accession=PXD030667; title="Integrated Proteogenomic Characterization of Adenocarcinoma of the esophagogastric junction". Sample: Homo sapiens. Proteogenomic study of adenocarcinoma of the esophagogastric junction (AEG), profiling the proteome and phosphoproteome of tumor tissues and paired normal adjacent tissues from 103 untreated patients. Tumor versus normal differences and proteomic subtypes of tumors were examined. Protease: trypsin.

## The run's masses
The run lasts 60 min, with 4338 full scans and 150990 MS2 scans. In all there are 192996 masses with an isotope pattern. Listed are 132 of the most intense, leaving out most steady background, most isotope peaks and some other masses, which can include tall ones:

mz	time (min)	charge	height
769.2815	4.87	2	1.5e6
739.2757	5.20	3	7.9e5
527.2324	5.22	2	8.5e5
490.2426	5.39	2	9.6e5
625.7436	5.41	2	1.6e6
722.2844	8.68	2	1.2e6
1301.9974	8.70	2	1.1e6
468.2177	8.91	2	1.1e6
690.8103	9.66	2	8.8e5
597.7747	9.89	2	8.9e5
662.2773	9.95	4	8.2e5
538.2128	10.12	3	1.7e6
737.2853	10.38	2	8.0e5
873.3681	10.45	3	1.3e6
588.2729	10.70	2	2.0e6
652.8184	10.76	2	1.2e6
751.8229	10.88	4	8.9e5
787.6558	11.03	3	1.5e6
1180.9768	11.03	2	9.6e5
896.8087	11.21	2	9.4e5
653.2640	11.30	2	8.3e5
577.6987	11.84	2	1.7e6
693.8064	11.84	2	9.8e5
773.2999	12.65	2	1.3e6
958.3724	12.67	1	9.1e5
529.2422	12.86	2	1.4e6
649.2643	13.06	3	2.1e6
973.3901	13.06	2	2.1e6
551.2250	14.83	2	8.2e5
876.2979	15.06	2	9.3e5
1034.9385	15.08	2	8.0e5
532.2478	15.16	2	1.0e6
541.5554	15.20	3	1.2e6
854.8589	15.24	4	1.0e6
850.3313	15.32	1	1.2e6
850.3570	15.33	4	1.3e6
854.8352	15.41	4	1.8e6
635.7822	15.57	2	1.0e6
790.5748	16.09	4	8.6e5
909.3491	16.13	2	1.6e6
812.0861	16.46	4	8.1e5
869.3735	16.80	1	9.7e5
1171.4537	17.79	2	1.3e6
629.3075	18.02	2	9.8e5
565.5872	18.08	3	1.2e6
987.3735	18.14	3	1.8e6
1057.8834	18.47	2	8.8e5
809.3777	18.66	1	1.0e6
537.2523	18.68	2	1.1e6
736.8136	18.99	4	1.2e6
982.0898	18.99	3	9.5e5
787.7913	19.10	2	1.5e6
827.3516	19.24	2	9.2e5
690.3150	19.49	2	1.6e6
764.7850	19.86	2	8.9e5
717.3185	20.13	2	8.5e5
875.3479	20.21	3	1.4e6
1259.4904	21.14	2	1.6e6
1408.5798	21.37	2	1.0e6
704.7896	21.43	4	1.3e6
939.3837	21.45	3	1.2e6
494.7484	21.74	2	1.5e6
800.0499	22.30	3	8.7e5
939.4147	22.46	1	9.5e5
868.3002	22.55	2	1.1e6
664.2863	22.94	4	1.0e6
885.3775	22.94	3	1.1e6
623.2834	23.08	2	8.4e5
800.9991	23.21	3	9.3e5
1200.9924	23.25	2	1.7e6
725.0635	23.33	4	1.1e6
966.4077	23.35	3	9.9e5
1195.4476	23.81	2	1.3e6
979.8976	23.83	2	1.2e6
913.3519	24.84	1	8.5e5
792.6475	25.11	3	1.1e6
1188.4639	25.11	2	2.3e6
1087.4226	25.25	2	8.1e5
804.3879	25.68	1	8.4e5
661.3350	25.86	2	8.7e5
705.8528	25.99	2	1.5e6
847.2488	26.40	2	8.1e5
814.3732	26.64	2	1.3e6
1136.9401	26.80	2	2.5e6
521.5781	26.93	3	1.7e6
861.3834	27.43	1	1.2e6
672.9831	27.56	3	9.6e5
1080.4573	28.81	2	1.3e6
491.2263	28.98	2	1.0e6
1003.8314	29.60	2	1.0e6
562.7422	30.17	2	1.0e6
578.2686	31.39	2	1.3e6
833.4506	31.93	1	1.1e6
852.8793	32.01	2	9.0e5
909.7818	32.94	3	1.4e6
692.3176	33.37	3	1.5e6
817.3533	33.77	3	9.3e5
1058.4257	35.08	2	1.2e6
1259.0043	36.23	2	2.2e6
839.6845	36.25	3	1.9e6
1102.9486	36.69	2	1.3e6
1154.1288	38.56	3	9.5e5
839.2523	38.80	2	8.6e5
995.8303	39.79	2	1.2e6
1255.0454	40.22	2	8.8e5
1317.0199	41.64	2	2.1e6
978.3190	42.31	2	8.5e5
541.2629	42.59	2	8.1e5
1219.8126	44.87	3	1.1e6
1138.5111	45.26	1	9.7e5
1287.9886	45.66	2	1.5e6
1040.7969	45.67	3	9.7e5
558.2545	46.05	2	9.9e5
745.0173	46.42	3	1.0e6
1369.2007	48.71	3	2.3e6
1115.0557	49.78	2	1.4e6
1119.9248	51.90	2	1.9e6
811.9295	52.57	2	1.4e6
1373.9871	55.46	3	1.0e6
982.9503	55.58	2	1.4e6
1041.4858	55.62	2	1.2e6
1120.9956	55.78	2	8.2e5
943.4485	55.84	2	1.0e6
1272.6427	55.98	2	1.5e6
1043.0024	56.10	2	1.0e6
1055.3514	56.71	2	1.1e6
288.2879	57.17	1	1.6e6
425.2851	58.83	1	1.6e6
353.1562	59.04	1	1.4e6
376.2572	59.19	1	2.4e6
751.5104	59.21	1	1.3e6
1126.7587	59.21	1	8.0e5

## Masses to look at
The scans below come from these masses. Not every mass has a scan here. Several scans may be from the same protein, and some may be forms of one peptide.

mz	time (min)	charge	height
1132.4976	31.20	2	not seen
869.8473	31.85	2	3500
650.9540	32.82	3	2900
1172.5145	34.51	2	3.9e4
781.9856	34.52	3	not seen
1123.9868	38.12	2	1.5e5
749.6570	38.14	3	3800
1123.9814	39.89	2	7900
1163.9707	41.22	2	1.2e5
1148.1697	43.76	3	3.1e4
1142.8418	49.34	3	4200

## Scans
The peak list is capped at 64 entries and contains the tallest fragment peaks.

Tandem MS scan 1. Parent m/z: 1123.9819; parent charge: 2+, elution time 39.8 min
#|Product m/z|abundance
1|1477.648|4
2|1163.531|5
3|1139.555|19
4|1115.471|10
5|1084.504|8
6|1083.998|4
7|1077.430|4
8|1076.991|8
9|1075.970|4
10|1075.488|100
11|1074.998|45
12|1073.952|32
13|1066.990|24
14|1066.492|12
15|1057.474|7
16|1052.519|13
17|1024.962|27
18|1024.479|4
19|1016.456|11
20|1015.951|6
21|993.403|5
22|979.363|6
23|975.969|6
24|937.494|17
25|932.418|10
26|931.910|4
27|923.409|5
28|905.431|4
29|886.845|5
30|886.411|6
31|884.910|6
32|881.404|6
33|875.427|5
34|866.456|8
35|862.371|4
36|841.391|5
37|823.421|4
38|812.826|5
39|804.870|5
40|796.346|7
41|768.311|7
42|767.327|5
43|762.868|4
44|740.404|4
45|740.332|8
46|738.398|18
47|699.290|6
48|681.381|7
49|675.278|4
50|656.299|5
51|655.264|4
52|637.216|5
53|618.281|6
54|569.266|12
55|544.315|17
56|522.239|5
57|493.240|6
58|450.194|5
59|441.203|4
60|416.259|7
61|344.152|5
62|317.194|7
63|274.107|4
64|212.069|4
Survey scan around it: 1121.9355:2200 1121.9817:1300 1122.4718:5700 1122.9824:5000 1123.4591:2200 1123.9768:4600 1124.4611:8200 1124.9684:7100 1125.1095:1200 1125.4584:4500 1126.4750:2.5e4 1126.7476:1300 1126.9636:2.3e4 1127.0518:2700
Rank 1: [-17.0265]-QSLS[+79.9663]SADNLESDAQGHQVAAR
Confidence: favoured
Other candidates: [-17.0265]-QS[+79.9663]LSSADNLESDAQGHQVAAR (outside chance); [-17.0265]-QSLSS[+79.9663]ADNLESDAQGHQVAAR (outside chance)
The site of the modification is ambiguous.
Source protein: Brefeldin A-inhibited guanine nucleotide-exchange protein 2 (ARFGEF2, Q9Y6D5)
Fragment annotation, assuming the first:
1074.998 prec-H3PO4^2+
1024.962 y(19)^2+
1139.555 y(11)
738.398 y(7)
937.494 y(9)
544.315 y(5)
1052.519 y(10)
1016.456 y(19)-NH3^2+
1115.471 prec-NH3^2+
866.456 y(8)
317.194 y(3)
416.259 y(4)
681.381 y(6)
768.311 b(8)-H3PO4
881.404 b(9)-H3PO4
1015.951 y(19)-H2O^2+
975.969 y(19)-H3PO4^2+
884.910 y(17)^2+
979.363 b(9)
841.391 y(16)^2+
637.216 b(6)

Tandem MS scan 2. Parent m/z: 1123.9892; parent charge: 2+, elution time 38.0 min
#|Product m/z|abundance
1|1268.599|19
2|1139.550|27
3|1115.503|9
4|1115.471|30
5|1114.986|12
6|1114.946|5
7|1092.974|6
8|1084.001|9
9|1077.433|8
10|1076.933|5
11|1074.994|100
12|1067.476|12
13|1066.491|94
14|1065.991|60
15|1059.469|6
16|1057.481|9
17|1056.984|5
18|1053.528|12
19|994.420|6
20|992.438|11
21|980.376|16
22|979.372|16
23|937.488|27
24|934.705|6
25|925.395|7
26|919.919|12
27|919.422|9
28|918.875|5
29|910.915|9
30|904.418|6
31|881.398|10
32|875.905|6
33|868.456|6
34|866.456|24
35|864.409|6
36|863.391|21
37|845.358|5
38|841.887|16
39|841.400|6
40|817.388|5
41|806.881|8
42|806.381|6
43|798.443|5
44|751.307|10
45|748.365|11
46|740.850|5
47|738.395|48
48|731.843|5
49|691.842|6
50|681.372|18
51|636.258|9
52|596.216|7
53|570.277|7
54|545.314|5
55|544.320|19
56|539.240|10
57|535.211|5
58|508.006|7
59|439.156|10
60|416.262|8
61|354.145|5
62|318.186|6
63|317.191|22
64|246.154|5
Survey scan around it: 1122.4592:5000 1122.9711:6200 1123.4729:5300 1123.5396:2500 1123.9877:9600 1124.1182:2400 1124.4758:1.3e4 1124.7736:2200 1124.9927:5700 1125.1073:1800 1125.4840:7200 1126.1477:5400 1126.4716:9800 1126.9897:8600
Rank 1: [-17.0265]-QSLSS[+79.9663]ADNLESDAQGHQVAAR
Confidence: probable
Other candidates: [-17.0265]-QSLS[+79.9663]SADNLESDAQGHQVAAR (outside chance)
The site of the modification is ambiguous.
Source protein: Brefeldin A-inhibited guanine nucleotide-exchange protein 2 (ARFGEF2, Q9Y6D5)
Fragment annotation, assuming the first:
1074.994 prec-H3PO4^2+
738.395 y(7)
1115.471 prec-NH3^2+
937.488 y(9)
1139.550 y(11)
866.456 y(8)
317.191 y(3)
544.320 y(5)
1268.599 y(12)
681.372 y(6)
980.376 b(9) iso1
979.372 b(9)
919.919 y(18)-H3PO4^2+ iso1
1114.986 prec-H2O^2+
748.365 y(14)^2+
881.398 b(9)-H3PO4
439.156 LSS[+79.9663]A internal
539.240 b(6)-H3PO4
919.422 y(18)-H3PO4^2+
416.262 y(4)
570.277 y(11)^2+
875.905 y(17)-H3PO4^2+
841.400 y(16)^2+
1059.469 y(20)-H2O^2+
246.154 y(2)

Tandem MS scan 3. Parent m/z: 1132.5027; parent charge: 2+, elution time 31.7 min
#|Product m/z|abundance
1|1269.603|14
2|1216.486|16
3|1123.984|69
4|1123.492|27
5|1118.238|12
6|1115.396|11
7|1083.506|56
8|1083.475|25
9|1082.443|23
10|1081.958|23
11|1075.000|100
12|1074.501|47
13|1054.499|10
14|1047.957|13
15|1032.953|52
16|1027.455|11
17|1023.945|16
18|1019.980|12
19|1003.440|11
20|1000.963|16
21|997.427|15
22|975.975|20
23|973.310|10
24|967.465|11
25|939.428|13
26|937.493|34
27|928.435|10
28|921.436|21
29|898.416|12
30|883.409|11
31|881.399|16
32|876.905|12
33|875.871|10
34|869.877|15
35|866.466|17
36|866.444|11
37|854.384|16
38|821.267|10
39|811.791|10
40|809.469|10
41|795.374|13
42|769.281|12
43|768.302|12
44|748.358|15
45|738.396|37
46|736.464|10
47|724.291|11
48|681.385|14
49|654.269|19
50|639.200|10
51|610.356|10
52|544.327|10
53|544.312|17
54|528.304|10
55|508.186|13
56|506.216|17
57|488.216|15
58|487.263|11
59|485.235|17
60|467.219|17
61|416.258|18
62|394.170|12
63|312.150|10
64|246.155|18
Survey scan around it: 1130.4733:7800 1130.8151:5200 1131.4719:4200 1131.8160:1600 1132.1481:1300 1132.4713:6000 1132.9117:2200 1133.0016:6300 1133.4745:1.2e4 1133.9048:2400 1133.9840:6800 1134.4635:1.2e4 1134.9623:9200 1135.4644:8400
Rank 1: QS[+79.9663]LSSADNLESDAQGHQVAAR
Confidence: uncertain
Other candidates: QSLSS[+79.9663]ADNLESDAQGHQVAAR (outside chance); QSLS[+79.9663]SADNLESDAQGHQVAAR (outside chance); QSLSSADNLES[+79.9663]DAQGHQVAAR (outside chance)
The site of the modification is ambiguous.
Source protein: Brefeldin A-inhibited guanine nucleotide-exchange protein 2 (ARFGEF2, Q9Y6D5)
Fragment annotation, assuming the first:
1123.984 prec-NH3^2+
1083.506 prec-H3PO4^2+
738.396 y(7)
937.493 y(9)
1123.492 prec-H2O^2+
975.975 y(19)-H2O^2+
246.155 y(2)
416.258 y(4)
866.466 y(8)
485.235 b(5)-H3PO4
748.358 y(14)^2+
681.385 y(6)
898.416 b(9)-H3PO4
769.281 b(7)
1027.455 b(10)-H3PO4
544.327 y(5)
875.871 b(17)-H3PO4^2+
928.435 y(18)^2+

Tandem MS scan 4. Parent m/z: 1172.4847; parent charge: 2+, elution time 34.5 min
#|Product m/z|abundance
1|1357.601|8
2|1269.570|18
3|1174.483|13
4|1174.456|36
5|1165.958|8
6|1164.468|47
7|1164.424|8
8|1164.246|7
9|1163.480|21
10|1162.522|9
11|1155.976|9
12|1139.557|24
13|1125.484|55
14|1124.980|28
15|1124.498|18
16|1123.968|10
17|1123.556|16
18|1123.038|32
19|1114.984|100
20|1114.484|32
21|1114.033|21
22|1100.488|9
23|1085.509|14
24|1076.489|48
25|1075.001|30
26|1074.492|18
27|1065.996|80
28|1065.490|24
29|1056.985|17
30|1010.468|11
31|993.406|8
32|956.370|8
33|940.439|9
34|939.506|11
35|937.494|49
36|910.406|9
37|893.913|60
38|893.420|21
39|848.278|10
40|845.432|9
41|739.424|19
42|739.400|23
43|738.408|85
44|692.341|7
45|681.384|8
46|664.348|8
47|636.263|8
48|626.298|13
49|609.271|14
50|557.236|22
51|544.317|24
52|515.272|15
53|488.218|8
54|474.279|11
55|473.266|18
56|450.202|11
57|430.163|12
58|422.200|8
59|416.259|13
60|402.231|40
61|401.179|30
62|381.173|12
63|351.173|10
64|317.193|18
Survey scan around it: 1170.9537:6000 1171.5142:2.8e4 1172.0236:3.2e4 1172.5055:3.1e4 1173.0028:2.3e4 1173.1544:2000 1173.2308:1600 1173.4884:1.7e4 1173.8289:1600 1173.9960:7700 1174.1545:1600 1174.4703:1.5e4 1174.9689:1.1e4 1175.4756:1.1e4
Rank 1: QSLS[+79.9663]S[+79.9663]ADNLESDAQGHQVAAR
Confidence: uncertain
Other candidates: QS[+79.9663]LSS[+79.9663]ADNLESDAQGHQVAAR (outside chance); QS[+79.9663]LS[+79.9663]SADNLESDAQGHQVAAR (outside chance)
The site of the modification is ambiguous.
Source protein: Brefeldin A-inhibited guanine nucleotide-exchange protein 2 (ARFGEF2, Q9Y6D5)
Fragment annotation, assuming the first:
738.408 y(7)
937.494 y(9)
1139.557 y(11)
544.317 y(5)
1163.480 prec-H2O^2+
317.193 y(3)
416.259 y(4)
626.298 y(12)-NH3^2+
664.348 y(6)-NH3
681.384 y(6)

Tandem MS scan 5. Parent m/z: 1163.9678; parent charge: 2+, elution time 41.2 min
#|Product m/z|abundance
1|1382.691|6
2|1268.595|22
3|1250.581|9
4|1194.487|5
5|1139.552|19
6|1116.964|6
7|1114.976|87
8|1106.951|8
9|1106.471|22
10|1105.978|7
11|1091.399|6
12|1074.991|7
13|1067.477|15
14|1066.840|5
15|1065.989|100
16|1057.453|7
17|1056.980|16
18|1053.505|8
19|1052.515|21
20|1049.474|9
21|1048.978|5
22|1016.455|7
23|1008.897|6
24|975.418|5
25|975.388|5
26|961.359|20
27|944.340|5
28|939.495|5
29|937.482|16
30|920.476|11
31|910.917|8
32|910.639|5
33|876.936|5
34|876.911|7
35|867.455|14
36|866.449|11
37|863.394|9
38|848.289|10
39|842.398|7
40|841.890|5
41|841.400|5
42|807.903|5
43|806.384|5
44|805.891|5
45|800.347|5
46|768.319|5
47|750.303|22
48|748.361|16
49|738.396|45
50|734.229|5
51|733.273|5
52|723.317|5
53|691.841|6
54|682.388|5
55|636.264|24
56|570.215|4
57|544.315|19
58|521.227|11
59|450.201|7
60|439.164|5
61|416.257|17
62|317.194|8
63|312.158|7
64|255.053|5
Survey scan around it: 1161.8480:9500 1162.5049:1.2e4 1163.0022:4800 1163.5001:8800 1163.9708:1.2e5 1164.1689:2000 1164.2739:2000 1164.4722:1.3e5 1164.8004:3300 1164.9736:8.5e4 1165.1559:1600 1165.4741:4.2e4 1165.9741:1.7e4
Compared with scan 2, the neutral mass is about 79.96 Da heavier. The peaks in common include that scan's y(5), y(7), y(8), y(9), y(11), y(12), y(14)^2+ and y(16)^2+.
Rank 1: [-17.0265]-QSLS[+79.9663]S[+79.9663]ADNLESDAQGHQVAAR
Confidence: uncertain
Other candidates: [-17.0265]-QS[+79.9663]LSS[+79.9663]ADNLESDAQGHQVAAR (outside chance); [-17.0265]-QS[+79.9663]LS[+79.9663]SADNLESDAQGHQVAAR (outside chance)
The site of the modification is ambiguous.
Source protein: Brefeldin A-inhibited guanine nucleotide-exchange protein 2 (ARFGEF2, Q9Y6D5)
Fragment annotation, assuming the first:
1114.976 prec-H3PO4^2+
738.396 y(7)
1268.595 y(12)
1052.515 y(10)
961.359 b(9)-H3PO4
544.315 y(5)
1139.552 y(11)
416.257 y(4)
748.361 y(14)^2+
937.482 y(9)
920.476 y(9)-NH3
866.449 y(8)
848.289 b(8)-H3PO4
1250.581 y(12)-H2O
317.194 y(3)
312.158 b(3)
841.400 y(16)^2+
734.229 b(7)-H3PO4
805.891 y(15)^2+

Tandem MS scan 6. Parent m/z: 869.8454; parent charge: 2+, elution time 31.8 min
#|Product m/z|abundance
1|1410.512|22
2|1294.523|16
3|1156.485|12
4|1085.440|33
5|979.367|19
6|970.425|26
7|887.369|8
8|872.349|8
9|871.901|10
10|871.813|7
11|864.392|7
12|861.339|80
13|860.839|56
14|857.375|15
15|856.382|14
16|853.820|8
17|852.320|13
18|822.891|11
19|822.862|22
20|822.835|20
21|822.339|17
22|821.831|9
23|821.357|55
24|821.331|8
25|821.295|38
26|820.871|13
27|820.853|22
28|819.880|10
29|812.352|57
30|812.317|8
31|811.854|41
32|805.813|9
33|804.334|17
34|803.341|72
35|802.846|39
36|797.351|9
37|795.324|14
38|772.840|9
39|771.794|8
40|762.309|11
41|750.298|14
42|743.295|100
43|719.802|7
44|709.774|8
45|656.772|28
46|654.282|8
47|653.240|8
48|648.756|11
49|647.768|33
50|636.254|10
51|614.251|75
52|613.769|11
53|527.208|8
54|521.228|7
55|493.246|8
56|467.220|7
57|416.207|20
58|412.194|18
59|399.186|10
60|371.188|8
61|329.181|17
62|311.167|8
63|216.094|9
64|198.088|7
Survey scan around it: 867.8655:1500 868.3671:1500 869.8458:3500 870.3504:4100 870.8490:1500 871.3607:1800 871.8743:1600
Rank 1: QSLSS[+79.9663]ADNLESDAQGH
Confidence: secure
Other candidates: none in contention
Source protein: Brefeldin A-inhibited guanine nucleotide-exchange protein 2 (ARFGEF2, Q9Y6D5)
Fragment annotation:
743.295 y(7)
861.339 prec-NH3^2+
614.251 y(6)
860.839 prec-H2O^2+
1085.440 y(10)
656.772 y(13)-H3PO4^2+
970.425 y(9)
1410.512 y(13)
820.853 prec-H3PO4^2+
416.207 b(4)
979.367 b(9)-NH3
412.194 y(4)
329.181 b(3)
856.382 y(8)
1156.485 y(11)
762.309 y(14)^2+
399.186 b(4)-NH3
216.094 b(2)
805.813 y(15)^2+
311.167 b(3)-H2O
653.240 y(12)-H2O^2+
198.088 b(2)-H2O

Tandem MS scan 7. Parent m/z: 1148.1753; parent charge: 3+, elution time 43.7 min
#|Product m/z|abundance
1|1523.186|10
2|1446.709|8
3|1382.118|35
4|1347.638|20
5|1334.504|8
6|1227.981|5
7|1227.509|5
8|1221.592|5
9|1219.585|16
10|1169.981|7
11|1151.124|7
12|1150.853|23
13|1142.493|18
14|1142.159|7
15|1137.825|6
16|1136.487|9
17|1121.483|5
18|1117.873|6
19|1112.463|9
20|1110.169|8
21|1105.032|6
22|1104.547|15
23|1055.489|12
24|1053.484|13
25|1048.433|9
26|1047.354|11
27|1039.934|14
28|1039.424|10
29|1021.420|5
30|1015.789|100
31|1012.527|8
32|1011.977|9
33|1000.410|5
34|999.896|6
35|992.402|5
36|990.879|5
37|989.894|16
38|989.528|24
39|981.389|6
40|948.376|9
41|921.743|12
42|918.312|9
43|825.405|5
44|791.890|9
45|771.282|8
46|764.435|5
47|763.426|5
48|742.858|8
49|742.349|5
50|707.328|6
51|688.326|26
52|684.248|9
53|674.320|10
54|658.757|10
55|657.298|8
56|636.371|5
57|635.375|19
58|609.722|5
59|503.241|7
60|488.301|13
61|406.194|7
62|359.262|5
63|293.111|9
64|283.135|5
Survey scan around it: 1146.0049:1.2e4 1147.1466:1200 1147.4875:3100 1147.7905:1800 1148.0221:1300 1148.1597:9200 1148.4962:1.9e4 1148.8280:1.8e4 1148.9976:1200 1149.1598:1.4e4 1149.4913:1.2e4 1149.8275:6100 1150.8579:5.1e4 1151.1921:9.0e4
Rank 1: RC[+57.0215]SVT[+79.9663]SM[+15.9949]ESTVSSGTQTTVQDDPEQFEVIK
Confidence: uncertain
Other candidates: RC[+57.0215]S[+79.9663]VTSM[+15.9949]ESTVSSGTQTTVQDDPEQFEVIK (outside chance); RC[+57.0215]SVTS[+79.9663]M[+15.9949]ESTVSSGTQTTVQDDPEQFEVIK (outside chance)
The site of the modification is ambiguous.
Source protein: Brefeldin A-inhibited guanine nucleotide-exchange protein 2 (ARFGEF2, Q9Y6D5)
Fragment annotation, assuming the first:
989.528 y(8)
1347.638 y(11)
635.375 y(5)
1142.493 prec-NH3^3+
1219.585 y(10)
989.894 b(18)-H2O^2+
1104.547 y(9)
1039.934 b(19)-NH3^2+
488.301 y(4)
1047.354 b(8)
658.757 b(11)-H2O^2+
674.320 y(11)^2+
1039.424 b(19)-H2O^2+
948.376 b(17)^2+
1048.433 b(19)^2+
1112.463 b(20)^2+
684.248 b(5)
918.312 b(7)
1334.504 b(11)
771.282 b(6)
1446.709 y(12)
1169.981 b(21)^2+
1142.159 prec-H2O^3+
503.241 b(4)
359.262 y(3)
1227.509 b(22)^2+
763.426 y(6)
609.722 b(10)-NH3^2+

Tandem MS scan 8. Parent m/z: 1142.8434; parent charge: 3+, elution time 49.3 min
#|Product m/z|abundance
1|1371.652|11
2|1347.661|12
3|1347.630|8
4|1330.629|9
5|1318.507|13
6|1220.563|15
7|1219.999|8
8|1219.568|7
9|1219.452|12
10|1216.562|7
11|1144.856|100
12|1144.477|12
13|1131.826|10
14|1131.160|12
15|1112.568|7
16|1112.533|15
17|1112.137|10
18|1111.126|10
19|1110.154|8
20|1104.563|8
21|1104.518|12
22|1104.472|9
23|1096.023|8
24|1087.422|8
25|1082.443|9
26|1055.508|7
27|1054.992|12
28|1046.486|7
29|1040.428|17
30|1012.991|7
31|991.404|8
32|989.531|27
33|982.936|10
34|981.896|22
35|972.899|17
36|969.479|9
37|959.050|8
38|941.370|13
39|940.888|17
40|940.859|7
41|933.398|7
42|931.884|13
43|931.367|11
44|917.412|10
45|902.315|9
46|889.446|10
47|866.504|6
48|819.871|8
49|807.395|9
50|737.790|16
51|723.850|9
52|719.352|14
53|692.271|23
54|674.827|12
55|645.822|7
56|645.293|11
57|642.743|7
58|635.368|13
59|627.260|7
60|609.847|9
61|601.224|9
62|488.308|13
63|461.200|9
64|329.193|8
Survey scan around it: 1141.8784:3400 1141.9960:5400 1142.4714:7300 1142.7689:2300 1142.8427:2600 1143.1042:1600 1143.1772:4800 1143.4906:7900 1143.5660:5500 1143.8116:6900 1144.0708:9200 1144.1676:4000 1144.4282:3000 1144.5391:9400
Rank 1: RC[+57.0215]S[+79.9663]VTSMESTVSSGTQTTVQDDPEQFEVIK
Confidence: outside chance
Other candidates: RC[+57.0215]SVTS[+79.9663]MESTVSSGTQTTVQDDPEQFEVIK (outside chance); RC[+57.0215]SVT[+79.9663]SMESTVSSGTQTTVQDDPEQFEVIK (outside chance)
The site of the modification is ambiguous.
Source protein: Brefeldin A-inhibited guanine nucleotide-exchange protein 2 (ARFGEF2, Q9Y6D5)
Fragment annotation, assuming the first:
989.531 y(8)
981.896 b(18)-H2O^2+
1040.428 b(19)^2+
737.790 b(13)-H2O^2+
635.368 y(5)
488.308 y(4)
1318.507 b(11)
1104.518 y(20)^2+
1219.452 b(10)
1054.992 y(19)^2+
931.367 b(17)-H2O^2+
601.224 b(10)-H2O^2+
902.315 b(7)
723.850 y(12)^2+
1330.629 y(11)-NH3
1104.472 b(20)^2+
1347.630 y(11)
1096.023 y(20)-NH3^2+
1110.154 prec-H3PO4^3+
1104.563 y(9)
933.398 b(8)-H3PO4
1046.486 y(19)-NH3^2+
1219.568 y(10)

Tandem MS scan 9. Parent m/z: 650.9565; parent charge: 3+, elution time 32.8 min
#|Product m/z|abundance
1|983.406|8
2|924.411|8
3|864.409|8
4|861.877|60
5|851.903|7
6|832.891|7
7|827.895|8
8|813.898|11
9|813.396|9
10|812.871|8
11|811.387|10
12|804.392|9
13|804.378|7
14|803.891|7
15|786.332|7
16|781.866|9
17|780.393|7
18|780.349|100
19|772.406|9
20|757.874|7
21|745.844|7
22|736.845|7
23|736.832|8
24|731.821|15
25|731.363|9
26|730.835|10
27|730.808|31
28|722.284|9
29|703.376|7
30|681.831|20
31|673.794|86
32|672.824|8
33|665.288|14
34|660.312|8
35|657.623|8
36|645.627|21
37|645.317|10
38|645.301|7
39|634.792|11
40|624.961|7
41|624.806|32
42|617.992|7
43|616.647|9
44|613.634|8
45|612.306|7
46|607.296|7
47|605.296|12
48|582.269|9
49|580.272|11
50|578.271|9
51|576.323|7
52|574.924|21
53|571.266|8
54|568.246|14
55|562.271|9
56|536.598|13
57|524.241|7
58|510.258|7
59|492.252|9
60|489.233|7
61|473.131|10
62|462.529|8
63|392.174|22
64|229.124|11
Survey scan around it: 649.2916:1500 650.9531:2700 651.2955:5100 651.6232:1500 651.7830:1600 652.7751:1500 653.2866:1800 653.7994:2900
Rank 1: DLYVNPNHQTS[+79.9663]LGQER
Confidence: favoured
Other candidates: DLYVNPNHQT[+79.9663]SLGQER (outside chance)
The site of the modification is ambiguous.
Source protein: Brefeldin A-inhibited guanine nucleotide-exchange protein 2 (ARFGEF2, Q9Y6D5)
Fragment annotation, assuming the first:
780.349 y(13)^2+
673.794 y(11)^2+
861.877 y(14)^2+
624.806 y(11)-H3PO4^2+
730.808 y(12)^2+
392.174 b(3)
574.924 y(14)^3+
681.831 y(12)-H3PO4^2+
731.821 b(12)^2+
568.246 y(9)^2+
665.288 y(11)-NH3^2+
605.296 b(5)
772.406 y(7)-H3PO4
731.363 y(13)-H3PO4^2+
489.233 y(4)

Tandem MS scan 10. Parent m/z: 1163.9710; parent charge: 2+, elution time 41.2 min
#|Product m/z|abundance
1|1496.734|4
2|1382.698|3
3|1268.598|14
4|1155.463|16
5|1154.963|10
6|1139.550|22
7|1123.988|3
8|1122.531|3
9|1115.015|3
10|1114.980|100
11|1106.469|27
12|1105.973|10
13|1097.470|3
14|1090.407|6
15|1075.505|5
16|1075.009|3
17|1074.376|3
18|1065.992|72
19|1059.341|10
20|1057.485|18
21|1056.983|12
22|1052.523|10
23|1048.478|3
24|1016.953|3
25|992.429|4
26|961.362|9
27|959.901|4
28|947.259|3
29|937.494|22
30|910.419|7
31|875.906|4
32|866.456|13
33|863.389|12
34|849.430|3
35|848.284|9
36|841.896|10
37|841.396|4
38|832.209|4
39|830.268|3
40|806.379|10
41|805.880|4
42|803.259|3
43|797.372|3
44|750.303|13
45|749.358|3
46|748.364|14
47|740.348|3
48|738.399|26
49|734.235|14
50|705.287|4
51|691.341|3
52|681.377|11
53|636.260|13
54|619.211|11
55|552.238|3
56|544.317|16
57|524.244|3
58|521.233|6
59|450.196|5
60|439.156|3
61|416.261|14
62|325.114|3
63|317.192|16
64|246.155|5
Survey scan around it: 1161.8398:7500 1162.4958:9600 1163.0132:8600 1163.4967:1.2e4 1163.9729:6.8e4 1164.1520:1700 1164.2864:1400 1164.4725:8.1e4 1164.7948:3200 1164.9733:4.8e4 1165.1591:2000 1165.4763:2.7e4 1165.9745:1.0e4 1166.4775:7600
Compared with scan 2, the neutral mass is about 79.96 Da heavier. Shared peaks include scan 2's y(6), y(7), y(8), y(9), y(11), y(12), y(14)^2+ and y(16)^2+. Moved by the same mass: that scan's b(9) to 1059.341.
Rank 1: [-17.0265]-QSLS[+79.9663]S[+79.9663]ADNLESDAQGHQVAAR
Confidence: uncertain
Other candidates: [-17.0265]-QS[+79.9663]LSS[+79.9663]ADNLESDAQGHQVAAR (uncertain)
The site of the modification is ambiguous.
Source protein: Brefeldin A-inhibited guanine nucleotide-exchange protein 2 (ARFGEF2, Q9Y6D5)
Fragment annotation, assuming the first:
1114.980 prec-H3PO4^2+
738.399 y(7)
937.494 y(9)
1139.550 y(11)
317.192 y(3)
1155.463 prec-NH3^2+
544.317 y(5)
416.261 y(4)
1268.598 y(12)
748.364 y(14)^2+
734.235 b(7)-H3PO4
866.456 y(8)
681.377 y(6)
619.211 b(6)-H3PO4
1154.963 prec-H2O^2+
1059.341 b(9)
1052.523 y(10)
961.362 b(9)-H3PO4
848.284 b(8)-H3PO4
1090.407 b(10)-H3PO4
246.155 y(2)
841.396 y(16)^2+
875.906 y(17)-H3PO4^2+
832.209 b(7)
805.880 y(15)^2+
849.430 y(8)-NH3
1122.531 y(11)-NH3
797.372 y(15)-NH3^2+
691.341 y(13)^2+

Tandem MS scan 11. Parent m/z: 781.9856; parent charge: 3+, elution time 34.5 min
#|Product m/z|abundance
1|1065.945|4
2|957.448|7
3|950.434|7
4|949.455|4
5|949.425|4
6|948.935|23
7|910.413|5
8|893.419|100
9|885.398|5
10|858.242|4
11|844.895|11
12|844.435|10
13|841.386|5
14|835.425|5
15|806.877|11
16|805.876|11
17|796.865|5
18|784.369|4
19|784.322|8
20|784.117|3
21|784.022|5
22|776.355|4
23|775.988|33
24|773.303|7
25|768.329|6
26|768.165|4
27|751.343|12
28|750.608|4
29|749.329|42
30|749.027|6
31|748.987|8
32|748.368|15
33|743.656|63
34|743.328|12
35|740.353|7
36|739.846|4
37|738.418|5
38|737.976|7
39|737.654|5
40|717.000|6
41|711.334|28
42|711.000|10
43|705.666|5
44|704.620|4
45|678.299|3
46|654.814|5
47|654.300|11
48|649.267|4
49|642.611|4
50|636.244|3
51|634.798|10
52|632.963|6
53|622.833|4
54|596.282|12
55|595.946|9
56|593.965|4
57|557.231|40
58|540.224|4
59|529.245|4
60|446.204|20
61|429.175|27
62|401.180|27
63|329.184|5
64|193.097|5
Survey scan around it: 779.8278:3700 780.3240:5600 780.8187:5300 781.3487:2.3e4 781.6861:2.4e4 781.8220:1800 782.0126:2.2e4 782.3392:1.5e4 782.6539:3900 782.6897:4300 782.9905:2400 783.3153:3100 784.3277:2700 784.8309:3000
Rank 1: QS[+79.9663]LS[+79.9663]SADNLESDAQGHQVAAR
Confidence: outside chance
Other candidates: QS[+79.9663]LSS[+79.9663]ADNLESDAQGHQVAAR (outside chance); QSLS[+79.9663]S[+79.9663]ADNLESDAQGHQVAAR (outside chance)
The site of the modification is ambiguous.
Source protein: Brefeldin A-inhibited guanine nucleotide-exchange protein 2 (ARFGEF2, Q9Y6D5), if the peptide is right
Fragment annotation, assuming the first:
749.329 prec-H3PO4^3+
775.988 prec-H2O^3+
748.368 y(14)^2+
805.876 y(15)^2+
634.798 y(12)^2+
740.353 y(14)-NH3^2+ iso1
841.386 y(16)^2+
796.865 y(15)-H2O^2+
739.846 y(14)-NH3^2+
636.244 b(6)-H3PO4

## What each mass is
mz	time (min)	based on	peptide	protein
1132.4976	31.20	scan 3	QS[+79.9663]LSSADNLESDAQGHQVAAR (site uncertain)	ARFGEF2
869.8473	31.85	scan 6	QSLSS[+79.9663]ADNLESDAQGH	ARFGEF2
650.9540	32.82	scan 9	DLYVNPNHQTS[+79.9663]LGQER (site uncertain)	ARFGEF2
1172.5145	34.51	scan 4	QSLS[+79.9663]S[+79.9663]ADNLESDAQGHQVAAR (site uncertain)	ARFGEF2
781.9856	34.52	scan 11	QS[+79.9663]LS[+79.9663]SADNLESDAQGHQVAAR (only a guess)	ARFGEF2, if the peptide is right
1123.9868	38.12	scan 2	[-17.0265]-QSLSS[+79.9663]ADNLESDAQGHQVAAR (site uncertain)	ARFGEF2
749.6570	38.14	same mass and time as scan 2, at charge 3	[-17.0265]-QSLSS[+79.9663]ADNLESDAQGHQVAAR (site uncertain)	ARFGEF2
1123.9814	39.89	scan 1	[-17.0265]-QSLS[+79.9663]SADNLESDAQGHQVAAR (site uncertain)	ARFGEF2
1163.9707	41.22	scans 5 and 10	[-17.0265]-QSLS[+79.9663]S[+79.9663]ADNLESDAQGHQVAAR (site uncertain)	ARFGEF2
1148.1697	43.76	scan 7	RC[+57.0215]SVT[+79.9663]SM[+15.9949]ESTVSSGTQTTVQDDPEQFEVIK (site uncertain)	ARFGEF2
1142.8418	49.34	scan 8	RC[+57.0215]S[+79.9663]VTSMESTVSSGTQTTVQDDPEQFEVIK (site uncertain)	ARFGEF2

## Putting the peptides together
- Scans 1, 2, 3, 4, 5, 6, 7, 8, 9 and 10: 4 peptides of Brefeldin A-inhibited guanine nucleotide-exchange protein 2 (ARFGEF2, Q9Y6D5). These scans cover residues 345-365, 580-595 and 612-641 of its 1785 residues. Scan 11 may belong here too.